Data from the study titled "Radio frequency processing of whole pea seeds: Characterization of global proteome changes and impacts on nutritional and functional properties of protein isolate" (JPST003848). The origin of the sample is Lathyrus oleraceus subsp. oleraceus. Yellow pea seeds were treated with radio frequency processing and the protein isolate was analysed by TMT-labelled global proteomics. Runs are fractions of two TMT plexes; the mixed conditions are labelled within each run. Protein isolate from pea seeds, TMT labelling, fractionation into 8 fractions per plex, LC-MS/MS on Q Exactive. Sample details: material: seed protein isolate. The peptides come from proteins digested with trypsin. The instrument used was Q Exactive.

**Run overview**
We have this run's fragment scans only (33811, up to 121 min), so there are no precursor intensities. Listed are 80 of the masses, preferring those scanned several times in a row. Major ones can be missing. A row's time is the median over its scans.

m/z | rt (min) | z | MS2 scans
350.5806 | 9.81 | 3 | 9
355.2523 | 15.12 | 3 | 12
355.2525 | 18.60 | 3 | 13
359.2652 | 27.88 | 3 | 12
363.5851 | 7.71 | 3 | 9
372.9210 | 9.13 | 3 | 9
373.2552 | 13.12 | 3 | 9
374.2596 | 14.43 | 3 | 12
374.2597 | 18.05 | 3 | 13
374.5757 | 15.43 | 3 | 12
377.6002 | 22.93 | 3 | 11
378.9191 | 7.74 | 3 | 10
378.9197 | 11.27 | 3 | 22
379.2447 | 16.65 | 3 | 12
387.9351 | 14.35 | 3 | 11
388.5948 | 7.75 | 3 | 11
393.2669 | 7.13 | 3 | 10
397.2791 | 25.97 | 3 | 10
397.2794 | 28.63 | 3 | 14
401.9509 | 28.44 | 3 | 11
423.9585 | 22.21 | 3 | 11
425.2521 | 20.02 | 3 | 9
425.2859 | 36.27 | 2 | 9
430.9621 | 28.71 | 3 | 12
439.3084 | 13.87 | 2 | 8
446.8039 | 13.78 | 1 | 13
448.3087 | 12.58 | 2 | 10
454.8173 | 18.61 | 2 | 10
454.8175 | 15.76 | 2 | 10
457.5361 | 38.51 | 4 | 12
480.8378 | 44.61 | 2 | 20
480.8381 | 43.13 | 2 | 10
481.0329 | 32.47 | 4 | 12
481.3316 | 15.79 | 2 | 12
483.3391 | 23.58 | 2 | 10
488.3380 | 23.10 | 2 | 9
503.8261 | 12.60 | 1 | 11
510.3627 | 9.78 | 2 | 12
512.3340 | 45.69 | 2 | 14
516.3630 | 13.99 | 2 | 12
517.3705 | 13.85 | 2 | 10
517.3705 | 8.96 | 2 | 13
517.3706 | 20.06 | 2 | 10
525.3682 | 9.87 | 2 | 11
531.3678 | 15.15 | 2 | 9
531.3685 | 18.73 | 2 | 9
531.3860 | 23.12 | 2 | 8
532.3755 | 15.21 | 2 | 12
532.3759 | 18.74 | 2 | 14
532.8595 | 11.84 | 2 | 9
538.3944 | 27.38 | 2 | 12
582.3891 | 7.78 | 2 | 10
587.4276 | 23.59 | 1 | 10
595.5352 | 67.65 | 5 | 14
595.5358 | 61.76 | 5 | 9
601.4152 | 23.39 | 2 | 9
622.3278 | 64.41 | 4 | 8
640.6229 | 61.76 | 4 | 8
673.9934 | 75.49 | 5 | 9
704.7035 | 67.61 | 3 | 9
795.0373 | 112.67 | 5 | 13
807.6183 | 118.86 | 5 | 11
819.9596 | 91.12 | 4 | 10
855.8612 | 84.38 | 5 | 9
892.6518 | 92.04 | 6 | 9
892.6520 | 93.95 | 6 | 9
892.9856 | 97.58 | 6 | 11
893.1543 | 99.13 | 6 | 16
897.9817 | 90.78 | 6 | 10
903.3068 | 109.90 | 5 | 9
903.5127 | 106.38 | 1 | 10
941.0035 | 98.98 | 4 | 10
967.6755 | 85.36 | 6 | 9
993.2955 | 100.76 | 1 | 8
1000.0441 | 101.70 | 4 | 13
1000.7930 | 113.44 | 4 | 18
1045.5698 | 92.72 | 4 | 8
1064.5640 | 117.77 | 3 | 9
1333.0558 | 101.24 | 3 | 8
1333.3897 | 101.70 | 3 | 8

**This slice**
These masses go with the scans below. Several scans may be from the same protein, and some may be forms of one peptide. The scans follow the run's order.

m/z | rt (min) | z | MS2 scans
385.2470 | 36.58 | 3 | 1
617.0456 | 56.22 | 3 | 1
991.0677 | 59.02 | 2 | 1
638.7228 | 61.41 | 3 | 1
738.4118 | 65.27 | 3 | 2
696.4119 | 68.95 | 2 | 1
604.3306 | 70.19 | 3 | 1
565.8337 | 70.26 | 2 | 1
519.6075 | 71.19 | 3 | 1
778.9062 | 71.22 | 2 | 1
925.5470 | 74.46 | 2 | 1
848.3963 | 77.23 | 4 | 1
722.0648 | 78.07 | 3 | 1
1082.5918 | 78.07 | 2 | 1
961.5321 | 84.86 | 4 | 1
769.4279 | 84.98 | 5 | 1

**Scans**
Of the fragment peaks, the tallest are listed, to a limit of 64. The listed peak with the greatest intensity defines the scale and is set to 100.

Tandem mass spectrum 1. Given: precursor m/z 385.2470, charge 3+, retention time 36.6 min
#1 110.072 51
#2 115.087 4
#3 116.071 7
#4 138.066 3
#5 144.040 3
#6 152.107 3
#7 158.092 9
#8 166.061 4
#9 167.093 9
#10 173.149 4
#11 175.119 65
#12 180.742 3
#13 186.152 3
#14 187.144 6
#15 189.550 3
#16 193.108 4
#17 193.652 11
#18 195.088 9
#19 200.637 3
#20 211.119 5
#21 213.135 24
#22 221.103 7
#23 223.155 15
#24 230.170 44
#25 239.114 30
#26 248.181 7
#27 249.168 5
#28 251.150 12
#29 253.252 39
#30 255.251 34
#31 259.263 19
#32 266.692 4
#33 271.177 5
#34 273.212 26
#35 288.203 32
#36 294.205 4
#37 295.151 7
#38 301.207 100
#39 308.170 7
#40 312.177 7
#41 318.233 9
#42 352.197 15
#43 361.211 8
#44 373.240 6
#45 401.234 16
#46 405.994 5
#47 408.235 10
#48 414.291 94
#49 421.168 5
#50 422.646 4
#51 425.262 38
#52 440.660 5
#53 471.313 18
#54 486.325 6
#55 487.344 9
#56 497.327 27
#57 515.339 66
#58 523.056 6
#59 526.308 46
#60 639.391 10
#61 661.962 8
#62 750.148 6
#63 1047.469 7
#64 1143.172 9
Explained peaks:
  175.119 y1 +R
  288.203 y2 +I
  425.262 y3 +H
  213.135 y3(2+)
  526.308 y4 +T
  639.391 y5 +L
  301.207 b1 +(tmt)-A
  414.291 b2 +I
  515.339 b3 +T
  158.092 y1-NH3
  271.177 y2-NH3
  408.235 y3-NH3
  497.327 b3-H2O
  273.212 a1
  487.344 a3
  211.119 int TH-CO
  221.103 int TH-H2O
  223.155 int HI-CO
  239.114 int TH
  251.150 int HI
  352.197 int LTH
  110.072 immonium H
  230.170 tag ion
Putative peptide: (tmt)-AITLTHIR
Chance of being right: 99%
Source protein: Phosphatidic acid phosphatase type 2/haloperoxidase domain-containing protein (KIW84_061924, A0A9D5A7M2)

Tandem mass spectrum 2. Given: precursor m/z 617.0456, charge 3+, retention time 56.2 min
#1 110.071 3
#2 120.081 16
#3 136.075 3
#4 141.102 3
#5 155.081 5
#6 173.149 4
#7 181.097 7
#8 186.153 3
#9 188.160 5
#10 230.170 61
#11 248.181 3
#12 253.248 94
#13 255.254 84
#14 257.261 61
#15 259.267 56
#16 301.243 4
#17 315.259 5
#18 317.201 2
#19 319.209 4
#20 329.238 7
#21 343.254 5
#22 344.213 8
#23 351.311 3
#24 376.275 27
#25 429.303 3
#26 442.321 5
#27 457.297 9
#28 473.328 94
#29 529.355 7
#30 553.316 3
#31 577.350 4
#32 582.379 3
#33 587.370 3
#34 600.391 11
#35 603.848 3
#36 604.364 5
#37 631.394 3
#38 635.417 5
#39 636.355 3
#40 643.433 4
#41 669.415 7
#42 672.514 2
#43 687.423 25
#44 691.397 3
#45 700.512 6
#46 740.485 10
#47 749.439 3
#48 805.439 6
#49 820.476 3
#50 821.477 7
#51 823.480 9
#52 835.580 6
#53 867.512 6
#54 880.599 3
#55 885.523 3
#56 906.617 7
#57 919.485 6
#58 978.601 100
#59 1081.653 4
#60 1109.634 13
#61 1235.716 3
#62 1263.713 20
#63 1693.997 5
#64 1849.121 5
Explained peaks:
  376.275 y1 +K(tmt)
  473.328 y2 +P
  643.433 y4 +GI
  740.485 y5 +P
  343.254 b1 +(tmt)-L
  700.512 b2 +K(tmt)
  978.601 b4 +YD
  1109.634 b5 +M
  603.848 b6(2+) +P
  1263.713 b7 +G
  315.259 a1
  672.514 a2
  835.580 a3
  1081.653 a5
  1235.716 a7
  1849.121 precursor
  636.355 int K(tmt)YD
  136.075 immonium Y
  230.170 tag ion
Putative peptide: (tmt)-LK(tmt)YDMPGIPK(tmt)
Chance of being right: 99%
Source protein: SHSP domain-containing protein (KIW84_077034, A0A9D4VZS2)
Probable second peptide in the scan: (tmt)-VLSASPTAFSANPK(tmt)/3 at m/z 616.69, with b2 442.321, b3 529.355, y3 587.370, b4 600.391, b5 687.423, b7 885.523

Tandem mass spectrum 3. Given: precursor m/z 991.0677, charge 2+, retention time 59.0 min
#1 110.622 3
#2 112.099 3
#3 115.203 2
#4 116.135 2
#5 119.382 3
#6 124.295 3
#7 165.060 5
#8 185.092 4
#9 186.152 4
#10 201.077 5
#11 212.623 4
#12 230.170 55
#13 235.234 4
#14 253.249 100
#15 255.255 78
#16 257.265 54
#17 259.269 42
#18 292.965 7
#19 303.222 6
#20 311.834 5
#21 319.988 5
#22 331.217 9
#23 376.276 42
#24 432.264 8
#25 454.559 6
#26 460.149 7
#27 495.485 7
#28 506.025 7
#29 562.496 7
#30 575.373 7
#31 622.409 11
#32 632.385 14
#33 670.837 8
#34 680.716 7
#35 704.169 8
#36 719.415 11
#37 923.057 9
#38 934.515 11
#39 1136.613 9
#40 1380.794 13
Explained peaks:
  376.276 y1 +K(tmt)
  622.409 y3 +FV
  331.217 b1 +(tmt)-T
  432.264 b2 +T
  632.385 b4 +LS
  719.415 b5 +S
  934.515 b7 +TN
  303.222 a1
  230.170 tag ion
Putative peptide: (tmt)-TTLSSTNPSLQFVK(tmt)
Chance of being right: 90%
Source protein: NAD(P)-binding domain-containing protein (KIW84_041239, A0A9D4X7J3)

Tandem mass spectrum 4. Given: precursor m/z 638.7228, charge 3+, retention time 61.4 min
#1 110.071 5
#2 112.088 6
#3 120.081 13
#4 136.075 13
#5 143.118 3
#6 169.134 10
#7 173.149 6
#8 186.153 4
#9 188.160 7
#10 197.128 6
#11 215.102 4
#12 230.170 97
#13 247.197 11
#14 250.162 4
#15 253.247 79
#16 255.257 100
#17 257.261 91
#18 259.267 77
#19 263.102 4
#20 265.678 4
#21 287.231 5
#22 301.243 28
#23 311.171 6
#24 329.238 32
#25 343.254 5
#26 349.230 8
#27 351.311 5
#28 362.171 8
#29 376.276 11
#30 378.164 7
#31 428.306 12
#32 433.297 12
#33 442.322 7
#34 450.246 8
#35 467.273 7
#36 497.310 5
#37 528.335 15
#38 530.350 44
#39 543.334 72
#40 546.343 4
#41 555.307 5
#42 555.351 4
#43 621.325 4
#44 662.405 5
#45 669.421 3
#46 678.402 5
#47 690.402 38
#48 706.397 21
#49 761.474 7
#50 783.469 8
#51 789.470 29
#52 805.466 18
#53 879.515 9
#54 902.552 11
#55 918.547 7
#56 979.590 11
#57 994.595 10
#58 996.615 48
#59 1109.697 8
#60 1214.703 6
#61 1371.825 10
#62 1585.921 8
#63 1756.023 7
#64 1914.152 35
Explained peaks:
  376.276 y1 +K(tmt)
  433.297 y2 +G
  329.238 b1 +(tmt)-V
  428.306 b2 +V
  543.334 b3 +D
  301.243 a1
  110.071 immonium H
  112.088 immonium R-NH3
  136.075 immonium Y
  230.170 tag ion
Putative peptide: (tmt)-VVDLLTPYHRGGK(tmt) as its M+1 isotope
Chance of being right: 40%

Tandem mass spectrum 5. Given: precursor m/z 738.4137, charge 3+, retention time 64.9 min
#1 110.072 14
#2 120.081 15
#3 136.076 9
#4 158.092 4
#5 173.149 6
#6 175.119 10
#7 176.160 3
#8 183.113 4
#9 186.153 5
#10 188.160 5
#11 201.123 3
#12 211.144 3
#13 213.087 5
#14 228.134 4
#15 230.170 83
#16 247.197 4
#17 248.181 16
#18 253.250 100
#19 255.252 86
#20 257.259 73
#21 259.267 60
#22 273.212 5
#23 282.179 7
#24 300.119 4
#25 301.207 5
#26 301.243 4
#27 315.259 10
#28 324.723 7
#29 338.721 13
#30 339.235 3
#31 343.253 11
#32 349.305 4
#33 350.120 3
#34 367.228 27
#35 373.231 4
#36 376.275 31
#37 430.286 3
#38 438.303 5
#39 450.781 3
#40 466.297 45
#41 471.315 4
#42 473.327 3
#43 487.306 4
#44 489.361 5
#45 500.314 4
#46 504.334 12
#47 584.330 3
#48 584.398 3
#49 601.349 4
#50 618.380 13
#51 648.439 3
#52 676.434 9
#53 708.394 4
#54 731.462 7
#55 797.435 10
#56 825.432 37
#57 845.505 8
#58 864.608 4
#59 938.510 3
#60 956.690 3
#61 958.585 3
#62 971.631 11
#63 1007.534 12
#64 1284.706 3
Explained peaks:
  376.275 y1 +K[+229.1629]
  504.334 y2 +Q
  618.380 y3 +N
  731.462 y4 +L
  845.505 y5 +N
  958.585 y6 +L
  367.228 b1 +[+229.1629]-H
  466.297 b2 +V
  282.179 b3(2+) +P
  676.434 b4 +L
  338.721 b4(2+)
  825.432 b5 +C[+45.9877]
  938.510 b6 +I
  487.306 y2-NH3
  601.349 y3-NH3
  1007.534 b7-H2O
  339.235 a1
  438.303 a2
  648.439 a4
  797.435 a5
  350.120 int C[+45.9877]IS
  110.072 immonium H
  230.170 tag ion
Putative peptide: [+229.1629]-HVPLC[+45.9877]ISETLNLNQK[+229.1629]
Chance of being right: 90%
Source protein: phenylalanine ammonia-lyase (KIW84_062289, A0A9D4W4V8)

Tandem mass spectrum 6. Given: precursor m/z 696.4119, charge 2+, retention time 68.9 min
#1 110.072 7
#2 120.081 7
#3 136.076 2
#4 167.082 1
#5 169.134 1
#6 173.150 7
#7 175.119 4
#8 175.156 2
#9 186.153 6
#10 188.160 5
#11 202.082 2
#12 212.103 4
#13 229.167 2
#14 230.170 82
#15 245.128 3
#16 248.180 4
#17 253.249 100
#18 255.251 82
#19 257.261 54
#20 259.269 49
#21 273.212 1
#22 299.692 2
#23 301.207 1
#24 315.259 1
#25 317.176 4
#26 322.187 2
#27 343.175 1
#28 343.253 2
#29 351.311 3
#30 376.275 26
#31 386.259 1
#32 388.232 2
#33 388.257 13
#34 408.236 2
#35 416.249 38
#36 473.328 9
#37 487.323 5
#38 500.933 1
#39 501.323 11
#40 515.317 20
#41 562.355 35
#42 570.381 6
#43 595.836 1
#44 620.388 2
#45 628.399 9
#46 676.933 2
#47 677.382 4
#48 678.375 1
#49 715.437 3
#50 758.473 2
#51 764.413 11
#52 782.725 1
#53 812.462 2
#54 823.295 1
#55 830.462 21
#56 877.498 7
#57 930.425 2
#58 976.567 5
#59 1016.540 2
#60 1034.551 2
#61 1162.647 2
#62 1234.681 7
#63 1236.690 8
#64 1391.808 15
Explained peaks:
  376.275 y1 +K(tmt)
  562.355 y2 +W
  677.382 y3 +D
  764.413 y4 +S
  877.498 y5 +L
  976.567 y6 +V
  416.249 b1 +(tmt)-W
  515.317 b2 +V
  628.399 b3 +L
  715.437 b4 +S
  830.462 b5 +D
  1016.540 b6 +W
  388.257 a1
  487.323 a2
  1391.808 precursor
  230.170 tag ion
Putative peptide: (tmt)-WVLSDWK(tmt)
Chance of being right: 99%
Source protein: Calreticulin (KIW84_075632, A0A9D4VVH6)

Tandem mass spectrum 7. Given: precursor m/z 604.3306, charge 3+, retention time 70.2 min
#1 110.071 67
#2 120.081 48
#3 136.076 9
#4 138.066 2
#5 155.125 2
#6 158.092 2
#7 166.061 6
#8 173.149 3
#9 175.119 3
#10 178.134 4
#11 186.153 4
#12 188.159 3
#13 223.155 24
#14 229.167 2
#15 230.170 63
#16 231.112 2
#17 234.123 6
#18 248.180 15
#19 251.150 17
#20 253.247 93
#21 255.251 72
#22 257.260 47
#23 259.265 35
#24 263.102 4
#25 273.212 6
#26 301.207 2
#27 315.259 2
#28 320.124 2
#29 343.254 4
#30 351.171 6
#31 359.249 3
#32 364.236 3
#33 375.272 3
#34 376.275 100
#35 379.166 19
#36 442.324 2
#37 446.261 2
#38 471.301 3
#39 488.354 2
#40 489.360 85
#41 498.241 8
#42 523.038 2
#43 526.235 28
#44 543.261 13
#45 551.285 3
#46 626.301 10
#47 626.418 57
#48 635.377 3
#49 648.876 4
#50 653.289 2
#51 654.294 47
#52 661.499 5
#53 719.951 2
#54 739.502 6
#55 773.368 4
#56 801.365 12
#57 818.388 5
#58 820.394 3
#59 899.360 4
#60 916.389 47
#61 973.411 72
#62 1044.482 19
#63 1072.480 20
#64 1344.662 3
Explained peaks:
  376.275 y1 +K[+229.1629]
  489.360 y2 +I
  626.418 y3 +H
  739.502 y4 +I
  379.166 b1 +[+229.1629]-C[+45.9877]
  526.235 b2 +F
  654.294 b3 +Q
  801.365 b4 +F
  916.389 b5 +D
  973.411 b6 +G
  1072.480 b7 +V
  359.249 y1-NH3
  899.360 b5-NH3
  351.171 a1
  498.241 a2
  626.301 a3
  773.368 a4
  1044.482 a7
  223.155 int IH-CO
  251.150 int IH
  263.102 int FD
  320.124 int FDG
  364.236 int IHI
  110.071 immonium H
  120.081 immonium F
  230.170 tag ion
Putative peptide: [+229.1629]-C[+45.9877]FQFDGVIHIK[+229.1629]
Chance of being right: 90%
Source protein: S1 motif domain-containing protein (KIW84_053805, A0A9D4WTX1)

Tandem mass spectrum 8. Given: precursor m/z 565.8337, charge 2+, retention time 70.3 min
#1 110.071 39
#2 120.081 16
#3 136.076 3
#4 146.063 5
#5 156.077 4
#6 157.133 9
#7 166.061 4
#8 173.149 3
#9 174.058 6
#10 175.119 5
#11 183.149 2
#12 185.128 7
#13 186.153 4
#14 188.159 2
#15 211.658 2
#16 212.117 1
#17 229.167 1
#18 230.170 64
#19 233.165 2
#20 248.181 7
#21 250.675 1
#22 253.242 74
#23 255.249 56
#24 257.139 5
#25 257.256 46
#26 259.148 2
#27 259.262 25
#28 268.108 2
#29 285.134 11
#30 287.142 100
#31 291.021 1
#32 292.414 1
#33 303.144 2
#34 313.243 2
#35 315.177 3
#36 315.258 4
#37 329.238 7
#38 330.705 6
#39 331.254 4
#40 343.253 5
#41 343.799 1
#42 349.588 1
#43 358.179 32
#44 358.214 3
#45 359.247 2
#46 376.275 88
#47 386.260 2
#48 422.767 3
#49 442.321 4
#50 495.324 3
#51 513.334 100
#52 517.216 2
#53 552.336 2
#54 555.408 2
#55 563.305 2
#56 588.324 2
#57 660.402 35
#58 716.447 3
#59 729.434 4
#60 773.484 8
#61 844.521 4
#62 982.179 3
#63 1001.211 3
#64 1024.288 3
Explained peaks:
  376.275 y1 +K(tmt)
  513.334 y2 +H
  660.402 y3 +F
  773.484 y4 +I
  844.521 y5 +A
  422.767 y5(2+)
  174.058 b1 +(ac)-M
  287.142 b2 +L
  358.179 b3 +A
  359.247 y1-NH3
  495.324 y2-H2O
  146.063 a1
  259.148 a2
  157.133 int LA-CO
  185.128 int LA
  257.139 int FH-CO
  285.134 int FH
  110.071 immonium H
  120.081 immonium F
  230.170 tag ion
Putative peptide: (ac)-MLAIFHK(tmt)
Chance of being right: 99%
Source protein: DUF3700 domain-containing protein (KIW84_056873, A0A9D4X0M3)

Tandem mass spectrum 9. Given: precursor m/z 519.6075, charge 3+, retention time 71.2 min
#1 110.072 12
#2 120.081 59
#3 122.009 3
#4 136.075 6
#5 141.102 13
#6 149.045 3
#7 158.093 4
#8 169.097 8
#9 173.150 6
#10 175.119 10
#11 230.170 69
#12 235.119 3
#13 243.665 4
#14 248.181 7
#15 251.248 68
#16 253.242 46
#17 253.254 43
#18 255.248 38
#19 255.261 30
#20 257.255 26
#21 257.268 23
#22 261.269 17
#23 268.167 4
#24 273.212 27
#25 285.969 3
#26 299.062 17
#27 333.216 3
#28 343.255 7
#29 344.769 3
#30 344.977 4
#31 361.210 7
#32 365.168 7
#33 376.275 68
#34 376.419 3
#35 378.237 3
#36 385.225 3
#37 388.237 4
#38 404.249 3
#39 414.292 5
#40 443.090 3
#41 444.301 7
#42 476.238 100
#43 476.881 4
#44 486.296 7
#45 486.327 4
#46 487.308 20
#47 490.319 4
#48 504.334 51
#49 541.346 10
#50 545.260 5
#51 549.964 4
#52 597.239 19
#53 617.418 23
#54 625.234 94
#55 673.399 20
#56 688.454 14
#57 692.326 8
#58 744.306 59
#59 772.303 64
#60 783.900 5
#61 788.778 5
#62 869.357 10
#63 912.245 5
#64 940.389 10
Explained peaks:
  376.275 y1 +K[+229.1629]
  504.334 y2 +Q
  617.418 y3 +L
  688.454 y4 +A
  361.210 b1 +[+229.1629]-M
  476.238 b2 +D
  625.234 b3 +C[+45.9877]
  772.303 b4 +F
  869.357 b5 +P
  940.389 b6 +A
  486.327 y2-H2O
  487.308 y2-NH3
  333.216 a1
  597.239 a3
  744.306 a4
  141.102 int PA-CO
  169.097 int PA
  120.081 immonium F
  230.170 tag ion
Putative peptide: [+229.1629]-MDC[+45.9877]FPALQK[+229.1629]
Chance of being right: 90%
Source protein: Protein transport protein S13 B (KIW84_020346, A0A9D5B7R5)

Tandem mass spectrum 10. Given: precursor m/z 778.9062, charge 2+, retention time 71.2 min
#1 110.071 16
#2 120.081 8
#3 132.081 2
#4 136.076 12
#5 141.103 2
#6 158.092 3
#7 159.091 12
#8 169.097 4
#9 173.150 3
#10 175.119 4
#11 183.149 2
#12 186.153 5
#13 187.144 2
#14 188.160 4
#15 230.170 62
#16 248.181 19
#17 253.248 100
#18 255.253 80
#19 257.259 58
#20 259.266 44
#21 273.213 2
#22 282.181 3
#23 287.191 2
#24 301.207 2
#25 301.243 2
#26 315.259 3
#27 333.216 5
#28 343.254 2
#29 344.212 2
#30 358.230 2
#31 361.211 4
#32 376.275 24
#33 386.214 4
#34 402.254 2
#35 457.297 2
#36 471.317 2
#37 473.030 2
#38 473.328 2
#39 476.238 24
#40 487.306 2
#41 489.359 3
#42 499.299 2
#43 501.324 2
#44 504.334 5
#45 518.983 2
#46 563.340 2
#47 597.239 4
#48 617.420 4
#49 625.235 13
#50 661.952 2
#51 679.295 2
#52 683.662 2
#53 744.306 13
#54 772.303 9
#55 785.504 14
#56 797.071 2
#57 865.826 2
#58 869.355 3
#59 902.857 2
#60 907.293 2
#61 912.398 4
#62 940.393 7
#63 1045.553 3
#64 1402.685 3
The same neutral mass as scan 9, in a different charge state and at about the same time. The peaks in common include that scan's b2, b3, b4, b5, b6, y1, y2 and y3.
Explained peaks:
  376.275 y1 +K[+229.1629]
  504.334 y2 +Q
  617.420 y3 +L
  785.504 y5 +PA
  361.211 b1 +[+229.1629]-M
  476.238 b2 +D
  625.235 b3 +C[+45.9877]
  772.303 b4 +F
  869.355 b5 +P
  940.393 b6 +A
  487.306 y2-NH3
  333.216 a1
  597.239 a3
  744.306 a4
  912.398 a6
  120.081 immonium F
  230.170 tag ion
Putative peptide: [+229.1629]-MDC[+45.9877]FPALQK[+229.1629]
Chance of being right: 90%
Source protein: Protein transport protein S13 B (KIW84_020346, A0A9D5B7R5)

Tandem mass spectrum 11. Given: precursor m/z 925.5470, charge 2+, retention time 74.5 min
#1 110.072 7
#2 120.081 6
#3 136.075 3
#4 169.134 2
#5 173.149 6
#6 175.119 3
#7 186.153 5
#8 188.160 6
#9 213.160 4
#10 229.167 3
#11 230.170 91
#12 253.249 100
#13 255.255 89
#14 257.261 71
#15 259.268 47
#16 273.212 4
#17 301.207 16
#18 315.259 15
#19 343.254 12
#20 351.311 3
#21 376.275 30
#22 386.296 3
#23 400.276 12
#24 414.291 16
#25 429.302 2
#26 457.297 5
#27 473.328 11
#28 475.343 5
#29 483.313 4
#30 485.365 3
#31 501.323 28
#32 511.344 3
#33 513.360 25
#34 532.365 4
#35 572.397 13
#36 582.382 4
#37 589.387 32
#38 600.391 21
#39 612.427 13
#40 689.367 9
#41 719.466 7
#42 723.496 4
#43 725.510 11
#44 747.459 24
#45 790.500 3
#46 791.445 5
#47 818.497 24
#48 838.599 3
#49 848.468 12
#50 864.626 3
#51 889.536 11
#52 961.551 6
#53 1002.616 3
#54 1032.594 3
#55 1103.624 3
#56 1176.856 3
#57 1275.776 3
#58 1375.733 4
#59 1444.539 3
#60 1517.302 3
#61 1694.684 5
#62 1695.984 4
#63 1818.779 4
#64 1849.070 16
Explained peaks:
  376.275 y1 +K(tmt)
  475.343 y2 +V
  532.365 y3 +G
  589.387 y4 +G
  791.445 y6 +SD
  848.468 y7 +G
  961.551 y8 +L
  1032.594 y9 +A
  1103.624 y10 +A
  343.254 b1 +(tmt)-I
  400.276 b2 +G
  501.323 b3 +T
  600.391 b4 +V
  747.459 b5 +F
  818.497 b6 +A
  889.536 b7 +A
  1002.616 b8 +L
  1375.733 b13
  483.313 b3-H2O
  582.382 b4-H2O
  315.259 a1
  473.328 a3
  572.397 a4
  719.466 a5
  790.500 a6
  120.081 immonium F
  230.170 tag ion
Putative peptide: (tmt)-IGTVFAALGSDGGVK(tmt)
Chance of being right: 99%
Source protein: DUF3700 domain-containing protein (KIW84_056873, A0A9D4X0M3)

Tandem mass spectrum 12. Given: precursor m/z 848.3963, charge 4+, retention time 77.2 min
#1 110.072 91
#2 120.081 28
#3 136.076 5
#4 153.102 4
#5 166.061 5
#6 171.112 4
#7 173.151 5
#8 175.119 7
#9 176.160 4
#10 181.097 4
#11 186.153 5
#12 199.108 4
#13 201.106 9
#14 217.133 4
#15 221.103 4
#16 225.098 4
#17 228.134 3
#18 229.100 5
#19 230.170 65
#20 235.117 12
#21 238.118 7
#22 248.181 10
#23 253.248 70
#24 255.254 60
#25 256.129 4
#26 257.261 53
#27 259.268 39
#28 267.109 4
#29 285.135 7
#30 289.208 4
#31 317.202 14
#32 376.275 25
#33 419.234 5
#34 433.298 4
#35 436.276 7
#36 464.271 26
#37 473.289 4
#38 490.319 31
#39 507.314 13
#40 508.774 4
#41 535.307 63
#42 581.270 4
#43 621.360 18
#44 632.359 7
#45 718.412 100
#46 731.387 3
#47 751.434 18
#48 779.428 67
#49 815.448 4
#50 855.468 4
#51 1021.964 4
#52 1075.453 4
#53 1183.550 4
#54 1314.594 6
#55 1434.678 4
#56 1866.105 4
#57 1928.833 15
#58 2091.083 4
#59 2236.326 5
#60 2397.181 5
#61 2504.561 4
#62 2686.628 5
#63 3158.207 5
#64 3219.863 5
Explained peaks:
  376.275 y1 +K[+229.1629]
  490.319 y2 +N
  621.360 y3 +M
  718.412 y4 +P
  855.468 y5 +H
  317.202 b1 +[+229.1629]-S
  464.271 b2 +F
  535.307 b3 +A
  632.359 b4 +P
  779.428 b5 +F
  1183.550 b9
  1314.594 b10 +M
  1928.833 b16
  473.289 y2-NH3
  289.208 a1
  436.276 a2
  507.314 a3
  751.434 a5
  171.112 int GL
  181.097 int PT-H2O
  199.108 int PT
  201.106 int PM-CO
  225.098 int HS
  228.134 int GGL
  229.100 int PM
  235.117 int HP
  238.118 int PTG-H2O
  256.129 int PTG
  267.109 int EH
  285.135 int FH
  110.072 immonium H
  120.081 immonium F
  230.170 tag ion
Putative peptide: [+229.1629]-SFAPFPTGC[+45.9877]MFHSEGGLMSFEHPMNK[+229.1629]
Chance of being right: 90%
Source protein: DUF3700 domain-containing protein (KIW84_056873, A0A9D4X0M3)

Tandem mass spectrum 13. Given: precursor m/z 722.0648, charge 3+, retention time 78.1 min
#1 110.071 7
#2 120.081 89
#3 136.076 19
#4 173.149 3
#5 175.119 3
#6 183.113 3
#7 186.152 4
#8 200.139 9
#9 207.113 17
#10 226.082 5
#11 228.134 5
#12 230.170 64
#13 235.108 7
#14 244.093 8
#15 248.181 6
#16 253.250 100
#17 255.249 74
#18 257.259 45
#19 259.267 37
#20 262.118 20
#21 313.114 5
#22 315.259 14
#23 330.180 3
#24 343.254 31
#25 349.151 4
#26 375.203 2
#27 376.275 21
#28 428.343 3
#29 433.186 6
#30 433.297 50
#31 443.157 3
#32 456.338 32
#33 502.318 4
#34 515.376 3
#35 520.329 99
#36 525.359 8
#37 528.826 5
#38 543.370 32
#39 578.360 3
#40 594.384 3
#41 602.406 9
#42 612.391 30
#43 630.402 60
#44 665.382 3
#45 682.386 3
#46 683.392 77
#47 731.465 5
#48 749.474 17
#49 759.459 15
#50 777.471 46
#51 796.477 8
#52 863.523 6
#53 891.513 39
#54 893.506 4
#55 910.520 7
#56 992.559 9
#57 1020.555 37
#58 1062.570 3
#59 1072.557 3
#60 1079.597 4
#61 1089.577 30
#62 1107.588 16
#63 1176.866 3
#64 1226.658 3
Explained peaks:
  376.275 y1 +K(tmt)
  433.297 y2 +G
  520.329 y3 +S
  683.392 y4 +Y
  796.477 y5 +L
  910.520 y6 +N
  343.254 b1 +(tmt)-L
  456.338 b2 +L
  543.370 b3 +S
  630.402 b4 +S
  777.471 b5 +F
  891.513 b6 +N
  1020.555 b7 +E
  1107.588 b8 +S
  502.318 y3-H2O
  665.382 y4-H2O
  525.359 b3-H2O
  612.391 b4-H2O
  759.459 b5-H2O
  1089.577 b8-H2O
  315.259 a1
  428.343 a2
  515.376 a3
  602.406 a4
  749.474 a5
  863.523 a6
  992.559 a7
  1079.597 a8
  200.139 int NL-CO
  207.113 int SF-CO
  226.082 int NE-H2O
  228.134 int NL
  235.108 int SF
  244.093 int NE
  262.118 int FN
  349.151 int SFN
  375.203 int FNL
  120.081 immonium F
  136.076 immonium Y
  230.170 tag ion
Putative peptide: (tmt)-LLSSFNESFNLYSGK(tmt)
Chance of being right: 99%
Source protein: phenylalanine ammonia-lyase (KIW84_062289, A0A9D4W4V8)

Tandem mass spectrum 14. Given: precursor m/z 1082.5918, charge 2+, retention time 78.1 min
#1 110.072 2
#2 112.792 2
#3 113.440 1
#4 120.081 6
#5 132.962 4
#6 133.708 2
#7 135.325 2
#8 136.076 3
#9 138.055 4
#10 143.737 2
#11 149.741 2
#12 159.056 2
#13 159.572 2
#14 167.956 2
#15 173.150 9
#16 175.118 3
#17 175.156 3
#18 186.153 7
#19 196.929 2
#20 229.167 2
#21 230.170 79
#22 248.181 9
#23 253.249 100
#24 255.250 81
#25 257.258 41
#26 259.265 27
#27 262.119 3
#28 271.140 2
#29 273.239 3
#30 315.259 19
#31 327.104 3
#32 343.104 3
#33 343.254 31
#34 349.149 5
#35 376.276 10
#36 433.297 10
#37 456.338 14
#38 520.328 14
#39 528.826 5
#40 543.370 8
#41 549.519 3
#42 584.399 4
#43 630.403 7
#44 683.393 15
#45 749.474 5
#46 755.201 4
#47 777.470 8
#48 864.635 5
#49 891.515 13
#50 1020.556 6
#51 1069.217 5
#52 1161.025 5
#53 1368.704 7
Same neutral mass as scan 13, at another charge and at about the same time. The peaks in common include that scan's b4, b5, b6, b7, y1, y2, y3 and y4.
Explained peaks:
  376.276 y1 +K(tmt)
  433.297 y2 +G
  520.328 y3 +S
  683.393 y4 +Y
  343.254 b1 +(tmt)-L
  456.338 b2 +L
  543.370 b3 +S
  630.403 b4 +S
  777.470 b5 +F
  891.515 b6 +N
  1020.556 b7 +E
  1368.704 b10 +SFN
  315.259 a1
  749.474 a5
  349.149 int SFN
  120.081 immonium F
  136.076 immonium Y
  230.170 tag ion
Putative peptide: (tmt)-LLSSFNESFNLYSGK(tmt)
Chance of being right: 99%
Source protein: phenylalanine ammonia-lyase (KIW84_062289, A0A9D4W4V8)

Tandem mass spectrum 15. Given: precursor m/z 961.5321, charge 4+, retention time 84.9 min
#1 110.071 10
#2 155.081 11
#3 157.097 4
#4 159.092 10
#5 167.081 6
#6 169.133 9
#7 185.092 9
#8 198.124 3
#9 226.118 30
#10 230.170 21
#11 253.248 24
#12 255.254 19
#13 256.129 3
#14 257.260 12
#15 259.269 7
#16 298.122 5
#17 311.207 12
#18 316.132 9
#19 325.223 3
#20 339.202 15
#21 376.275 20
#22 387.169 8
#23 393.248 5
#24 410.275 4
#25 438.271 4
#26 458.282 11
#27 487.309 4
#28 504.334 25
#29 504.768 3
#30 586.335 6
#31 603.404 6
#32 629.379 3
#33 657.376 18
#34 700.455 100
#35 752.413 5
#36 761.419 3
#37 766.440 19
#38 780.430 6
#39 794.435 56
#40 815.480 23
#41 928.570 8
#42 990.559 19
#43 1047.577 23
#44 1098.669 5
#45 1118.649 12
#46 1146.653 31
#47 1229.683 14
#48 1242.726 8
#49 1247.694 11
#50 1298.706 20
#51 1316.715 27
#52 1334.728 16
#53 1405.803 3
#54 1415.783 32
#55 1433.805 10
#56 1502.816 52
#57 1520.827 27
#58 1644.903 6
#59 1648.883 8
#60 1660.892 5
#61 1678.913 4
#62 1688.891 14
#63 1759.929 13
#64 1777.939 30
Explained peaks:
  376.275 y1 +K(tmt)
  504.334 y2 +Q
  603.404 y3 +V
  700.455 y4 +P
  815.480 y5 +D
  928.570 y6 +L
  1098.669 y8 +GL
  1242.726 y10 +GS
  1298.706 y24(2+)
  458.282 b2 +(tmt)-ID
  586.335 b3 +Q
  657.376 b4 +A
  794.435 b5 +H
  990.559 b7 +PV
  1047.577 b8 +G
  1146.653 b9 +V
  1247.694 b10 +T
  1334.728 b11 +S
  1433.805 b12 +V
  1520.827 b13 +S
  1777.939 b15 +WA
  487.309 y2-NH3
  1229.683 b10-H2O
  1316.715 b11-H2O
  1415.783 b12-H2O
  1502.816 b13-H2O
  1688.891 b14-H2O
  1759.929 b15-H2O
  629.379 a4
  766.440 a5
  1118.649 a9
  1405.803 a12
  155.081 int PG
  157.097 int VG
  167.081 int PS-H2O
  185.092 int PS
  226.118 int APG
  256.129 int APS
  298.122 int PSM-H2O
  316.132 int PSM
  339.202 int PGAL
  387.169 int APSM
  438.271 int PGALV
  110.071 immonium H
  159.092 immonium W
  230.170 tag ion
Putative peptide: (tmt)-IDQAHPVGVTSVSWAPSMAPGALVGSGLLDPVQK(tmt)
Chance of being right: 99%
Source protein: Protein transport protein S13 B (KIW84_020346, A0A9D5B7R5)

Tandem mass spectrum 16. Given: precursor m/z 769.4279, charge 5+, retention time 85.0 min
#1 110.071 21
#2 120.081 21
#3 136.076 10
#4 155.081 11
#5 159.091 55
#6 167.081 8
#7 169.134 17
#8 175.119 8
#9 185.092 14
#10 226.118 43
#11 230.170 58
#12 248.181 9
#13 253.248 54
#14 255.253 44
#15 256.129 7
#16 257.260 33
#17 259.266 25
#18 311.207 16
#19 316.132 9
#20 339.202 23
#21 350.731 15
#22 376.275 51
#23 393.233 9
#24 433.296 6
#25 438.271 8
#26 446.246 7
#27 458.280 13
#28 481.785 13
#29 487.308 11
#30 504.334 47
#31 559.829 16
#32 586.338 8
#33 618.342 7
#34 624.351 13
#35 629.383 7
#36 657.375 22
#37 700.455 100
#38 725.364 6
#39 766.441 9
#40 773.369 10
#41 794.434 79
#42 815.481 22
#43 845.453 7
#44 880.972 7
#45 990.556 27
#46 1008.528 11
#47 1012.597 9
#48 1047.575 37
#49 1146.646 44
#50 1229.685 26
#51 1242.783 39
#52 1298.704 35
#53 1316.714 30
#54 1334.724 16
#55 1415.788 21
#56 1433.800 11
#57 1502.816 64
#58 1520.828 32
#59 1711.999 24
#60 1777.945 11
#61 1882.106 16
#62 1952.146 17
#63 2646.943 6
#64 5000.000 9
Same neutral mass as scan 15, in a different charge state and at about the same time. The peaks in common include scan 15's b12, b13, b15, y1, y2, y4, y5 and y24(2+).
Explained peaks:
  376.275 y1 +K(tmt)
  504.334 y2 +Q
  700.455 y4 +PV
  350.731 y4(2+)
  815.481 y5 +D
  1298.704 y24(2+)
  458.280 b2 +(tmt)-ID
  586.338 b3 +Q
  657.375 b4 +A
  794.434 b5 +H
  446.246 b6(2+) +P
  990.556 b7 +V
  1047.575 b8 +G
  1146.646 b9 +V
  624.351 b10(2+) +T
  1334.724 b11 +S
  1433.800 b12 +V
  1520.828 b13 +S
  1777.945 b15 +WA
  487.308 y2-NH3
  1229.685 b10-H2O
  1316.714 b11-H2O
  1415.788 b12-H2O
  1502.816 b13-H2O
  629.383 a4
  766.441 a5
  155.081 int PG
  167.081 int PS-H2O
  185.092 int PS
  226.118 int APG
  256.129 int APS
  316.132 int PSM
  339.202 int PGAL
  438.271 int PGALV
  110.071 immonium H
  159.091 immonium W
  230.170 tag ion
Putative peptide: (tmt)-IDQAHPVGVTSVSWAPSMAPGALVGSGLLDPVQK(tmt)
Chance of being right: 99%
Source protein: Protein transport protein S13 B (KIW84_020346, A0A9D5B7R5)

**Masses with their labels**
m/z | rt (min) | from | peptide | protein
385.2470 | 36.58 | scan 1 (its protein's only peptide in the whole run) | (tmt)-AITLTHIR | Phosphatidic acid phosphatase type 2/haloperoxidase domain-containing protein (A0A9D5A7M2) (rests on one peptide)
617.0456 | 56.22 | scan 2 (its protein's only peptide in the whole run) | (tmt)-LK(tmt)YDMPGIPK(tmt) | SHSP domain-containing protein (A0A9D4VZS2) (rests on one peptide)
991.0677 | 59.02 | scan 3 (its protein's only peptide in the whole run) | (tmt)-TTLSSTNPSLQFVK(tmt) | NAD(P)-binding domain-containing protein (A0A9D4X7J3) (rests on one peptide)
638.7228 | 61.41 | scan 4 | (tmt)-VVDLLTPYHRGGK(tmt) as its M+1 isotope (only a guess) | -
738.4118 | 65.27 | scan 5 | [+229.1629]-HVPLC[+45.9877]ISETLNLNQK[+229.1629] | phenylalanine ammonia-lyase (A0A9D4W4V8)
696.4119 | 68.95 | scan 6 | (tmt)-WVLSDWK(tmt) | Calreticulin (A0A9D4VVH6)
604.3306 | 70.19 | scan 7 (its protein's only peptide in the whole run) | [+229.1629]-C[+45.9877]FQFDGVIHIK[+229.1629] | S1 motif domain-containing protein (A0A9D4WTX1) (rests on one peptide)
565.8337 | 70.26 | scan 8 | (ac)-MLAIFHK(tmt) | DUF3700 domain-containing protein (A0A9D4X0M3)
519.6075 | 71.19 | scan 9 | [+229.1629]-MDC[+45.9877]FPALQK[+229.1629] | Protein transport protein S13 B (A0A9D5B7R5)
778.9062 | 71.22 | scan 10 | [+229.1629]-MDC[+45.9877]FPALQK[+229.1629] | Protein transport protein S13 B (A0A9D5B7R5)
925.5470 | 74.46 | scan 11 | (tmt)-IGTVFAALGSDGGVK(tmt) | DUF3700 domain-containing protein (A0A9D4X0M3)
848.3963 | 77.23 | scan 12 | [+229.1629]-SFAPFPTGC[+45.9877]MFHSEGGLMSFEHPMNK[+229.1629] | DUF3700 domain-containing protein (A0A9D4X0M3)
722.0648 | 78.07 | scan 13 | (tmt)-LLSSFNESFNLYSGK(tmt) | phenylalanine ammonia-lyase (A0A9D4W4V8)
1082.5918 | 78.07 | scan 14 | (tmt)-LLSSFNESFNLYSGK(tmt) | phenylalanine ammonia-lyase (A0A9D4W4V8)
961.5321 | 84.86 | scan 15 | (tmt)-IDQAHPVGVTSVSWAPSMAPGALVGSGLLDPVQK(tmt) | Protein transport protein S13 B (A0A9D5B7R5)
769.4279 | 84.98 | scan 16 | (tmt)-IDQAHPVGVTSVSWAPSMAPGALVGSGLLDPVQK(tmt) | Protein transport protein S13 B (A0A9D5B7R5)

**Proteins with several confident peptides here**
- Scans 5, 13 and 14: 2 peptides of phenylalanine ammonia-lyase (KIW84_062289, A0A9D4W4V8). These scans cover residues 83-97 and 292-306 of its 739 residues.
- Scans 8, 11 and 12: 3 peptides of DUF3700 domain-containing protein (KIW84_056873, A0A9D4X0M3). These scans cover residues 1-7, 144-158 and 185-210 of its 254 residues.
- Scans 9, 10, 15 and 16: 2 peptides of Protein transport protein S13 B (KIW84_020346, A0A9D5B7R5). These scans cover residues 144-177 and 199-207 of its 301 residues.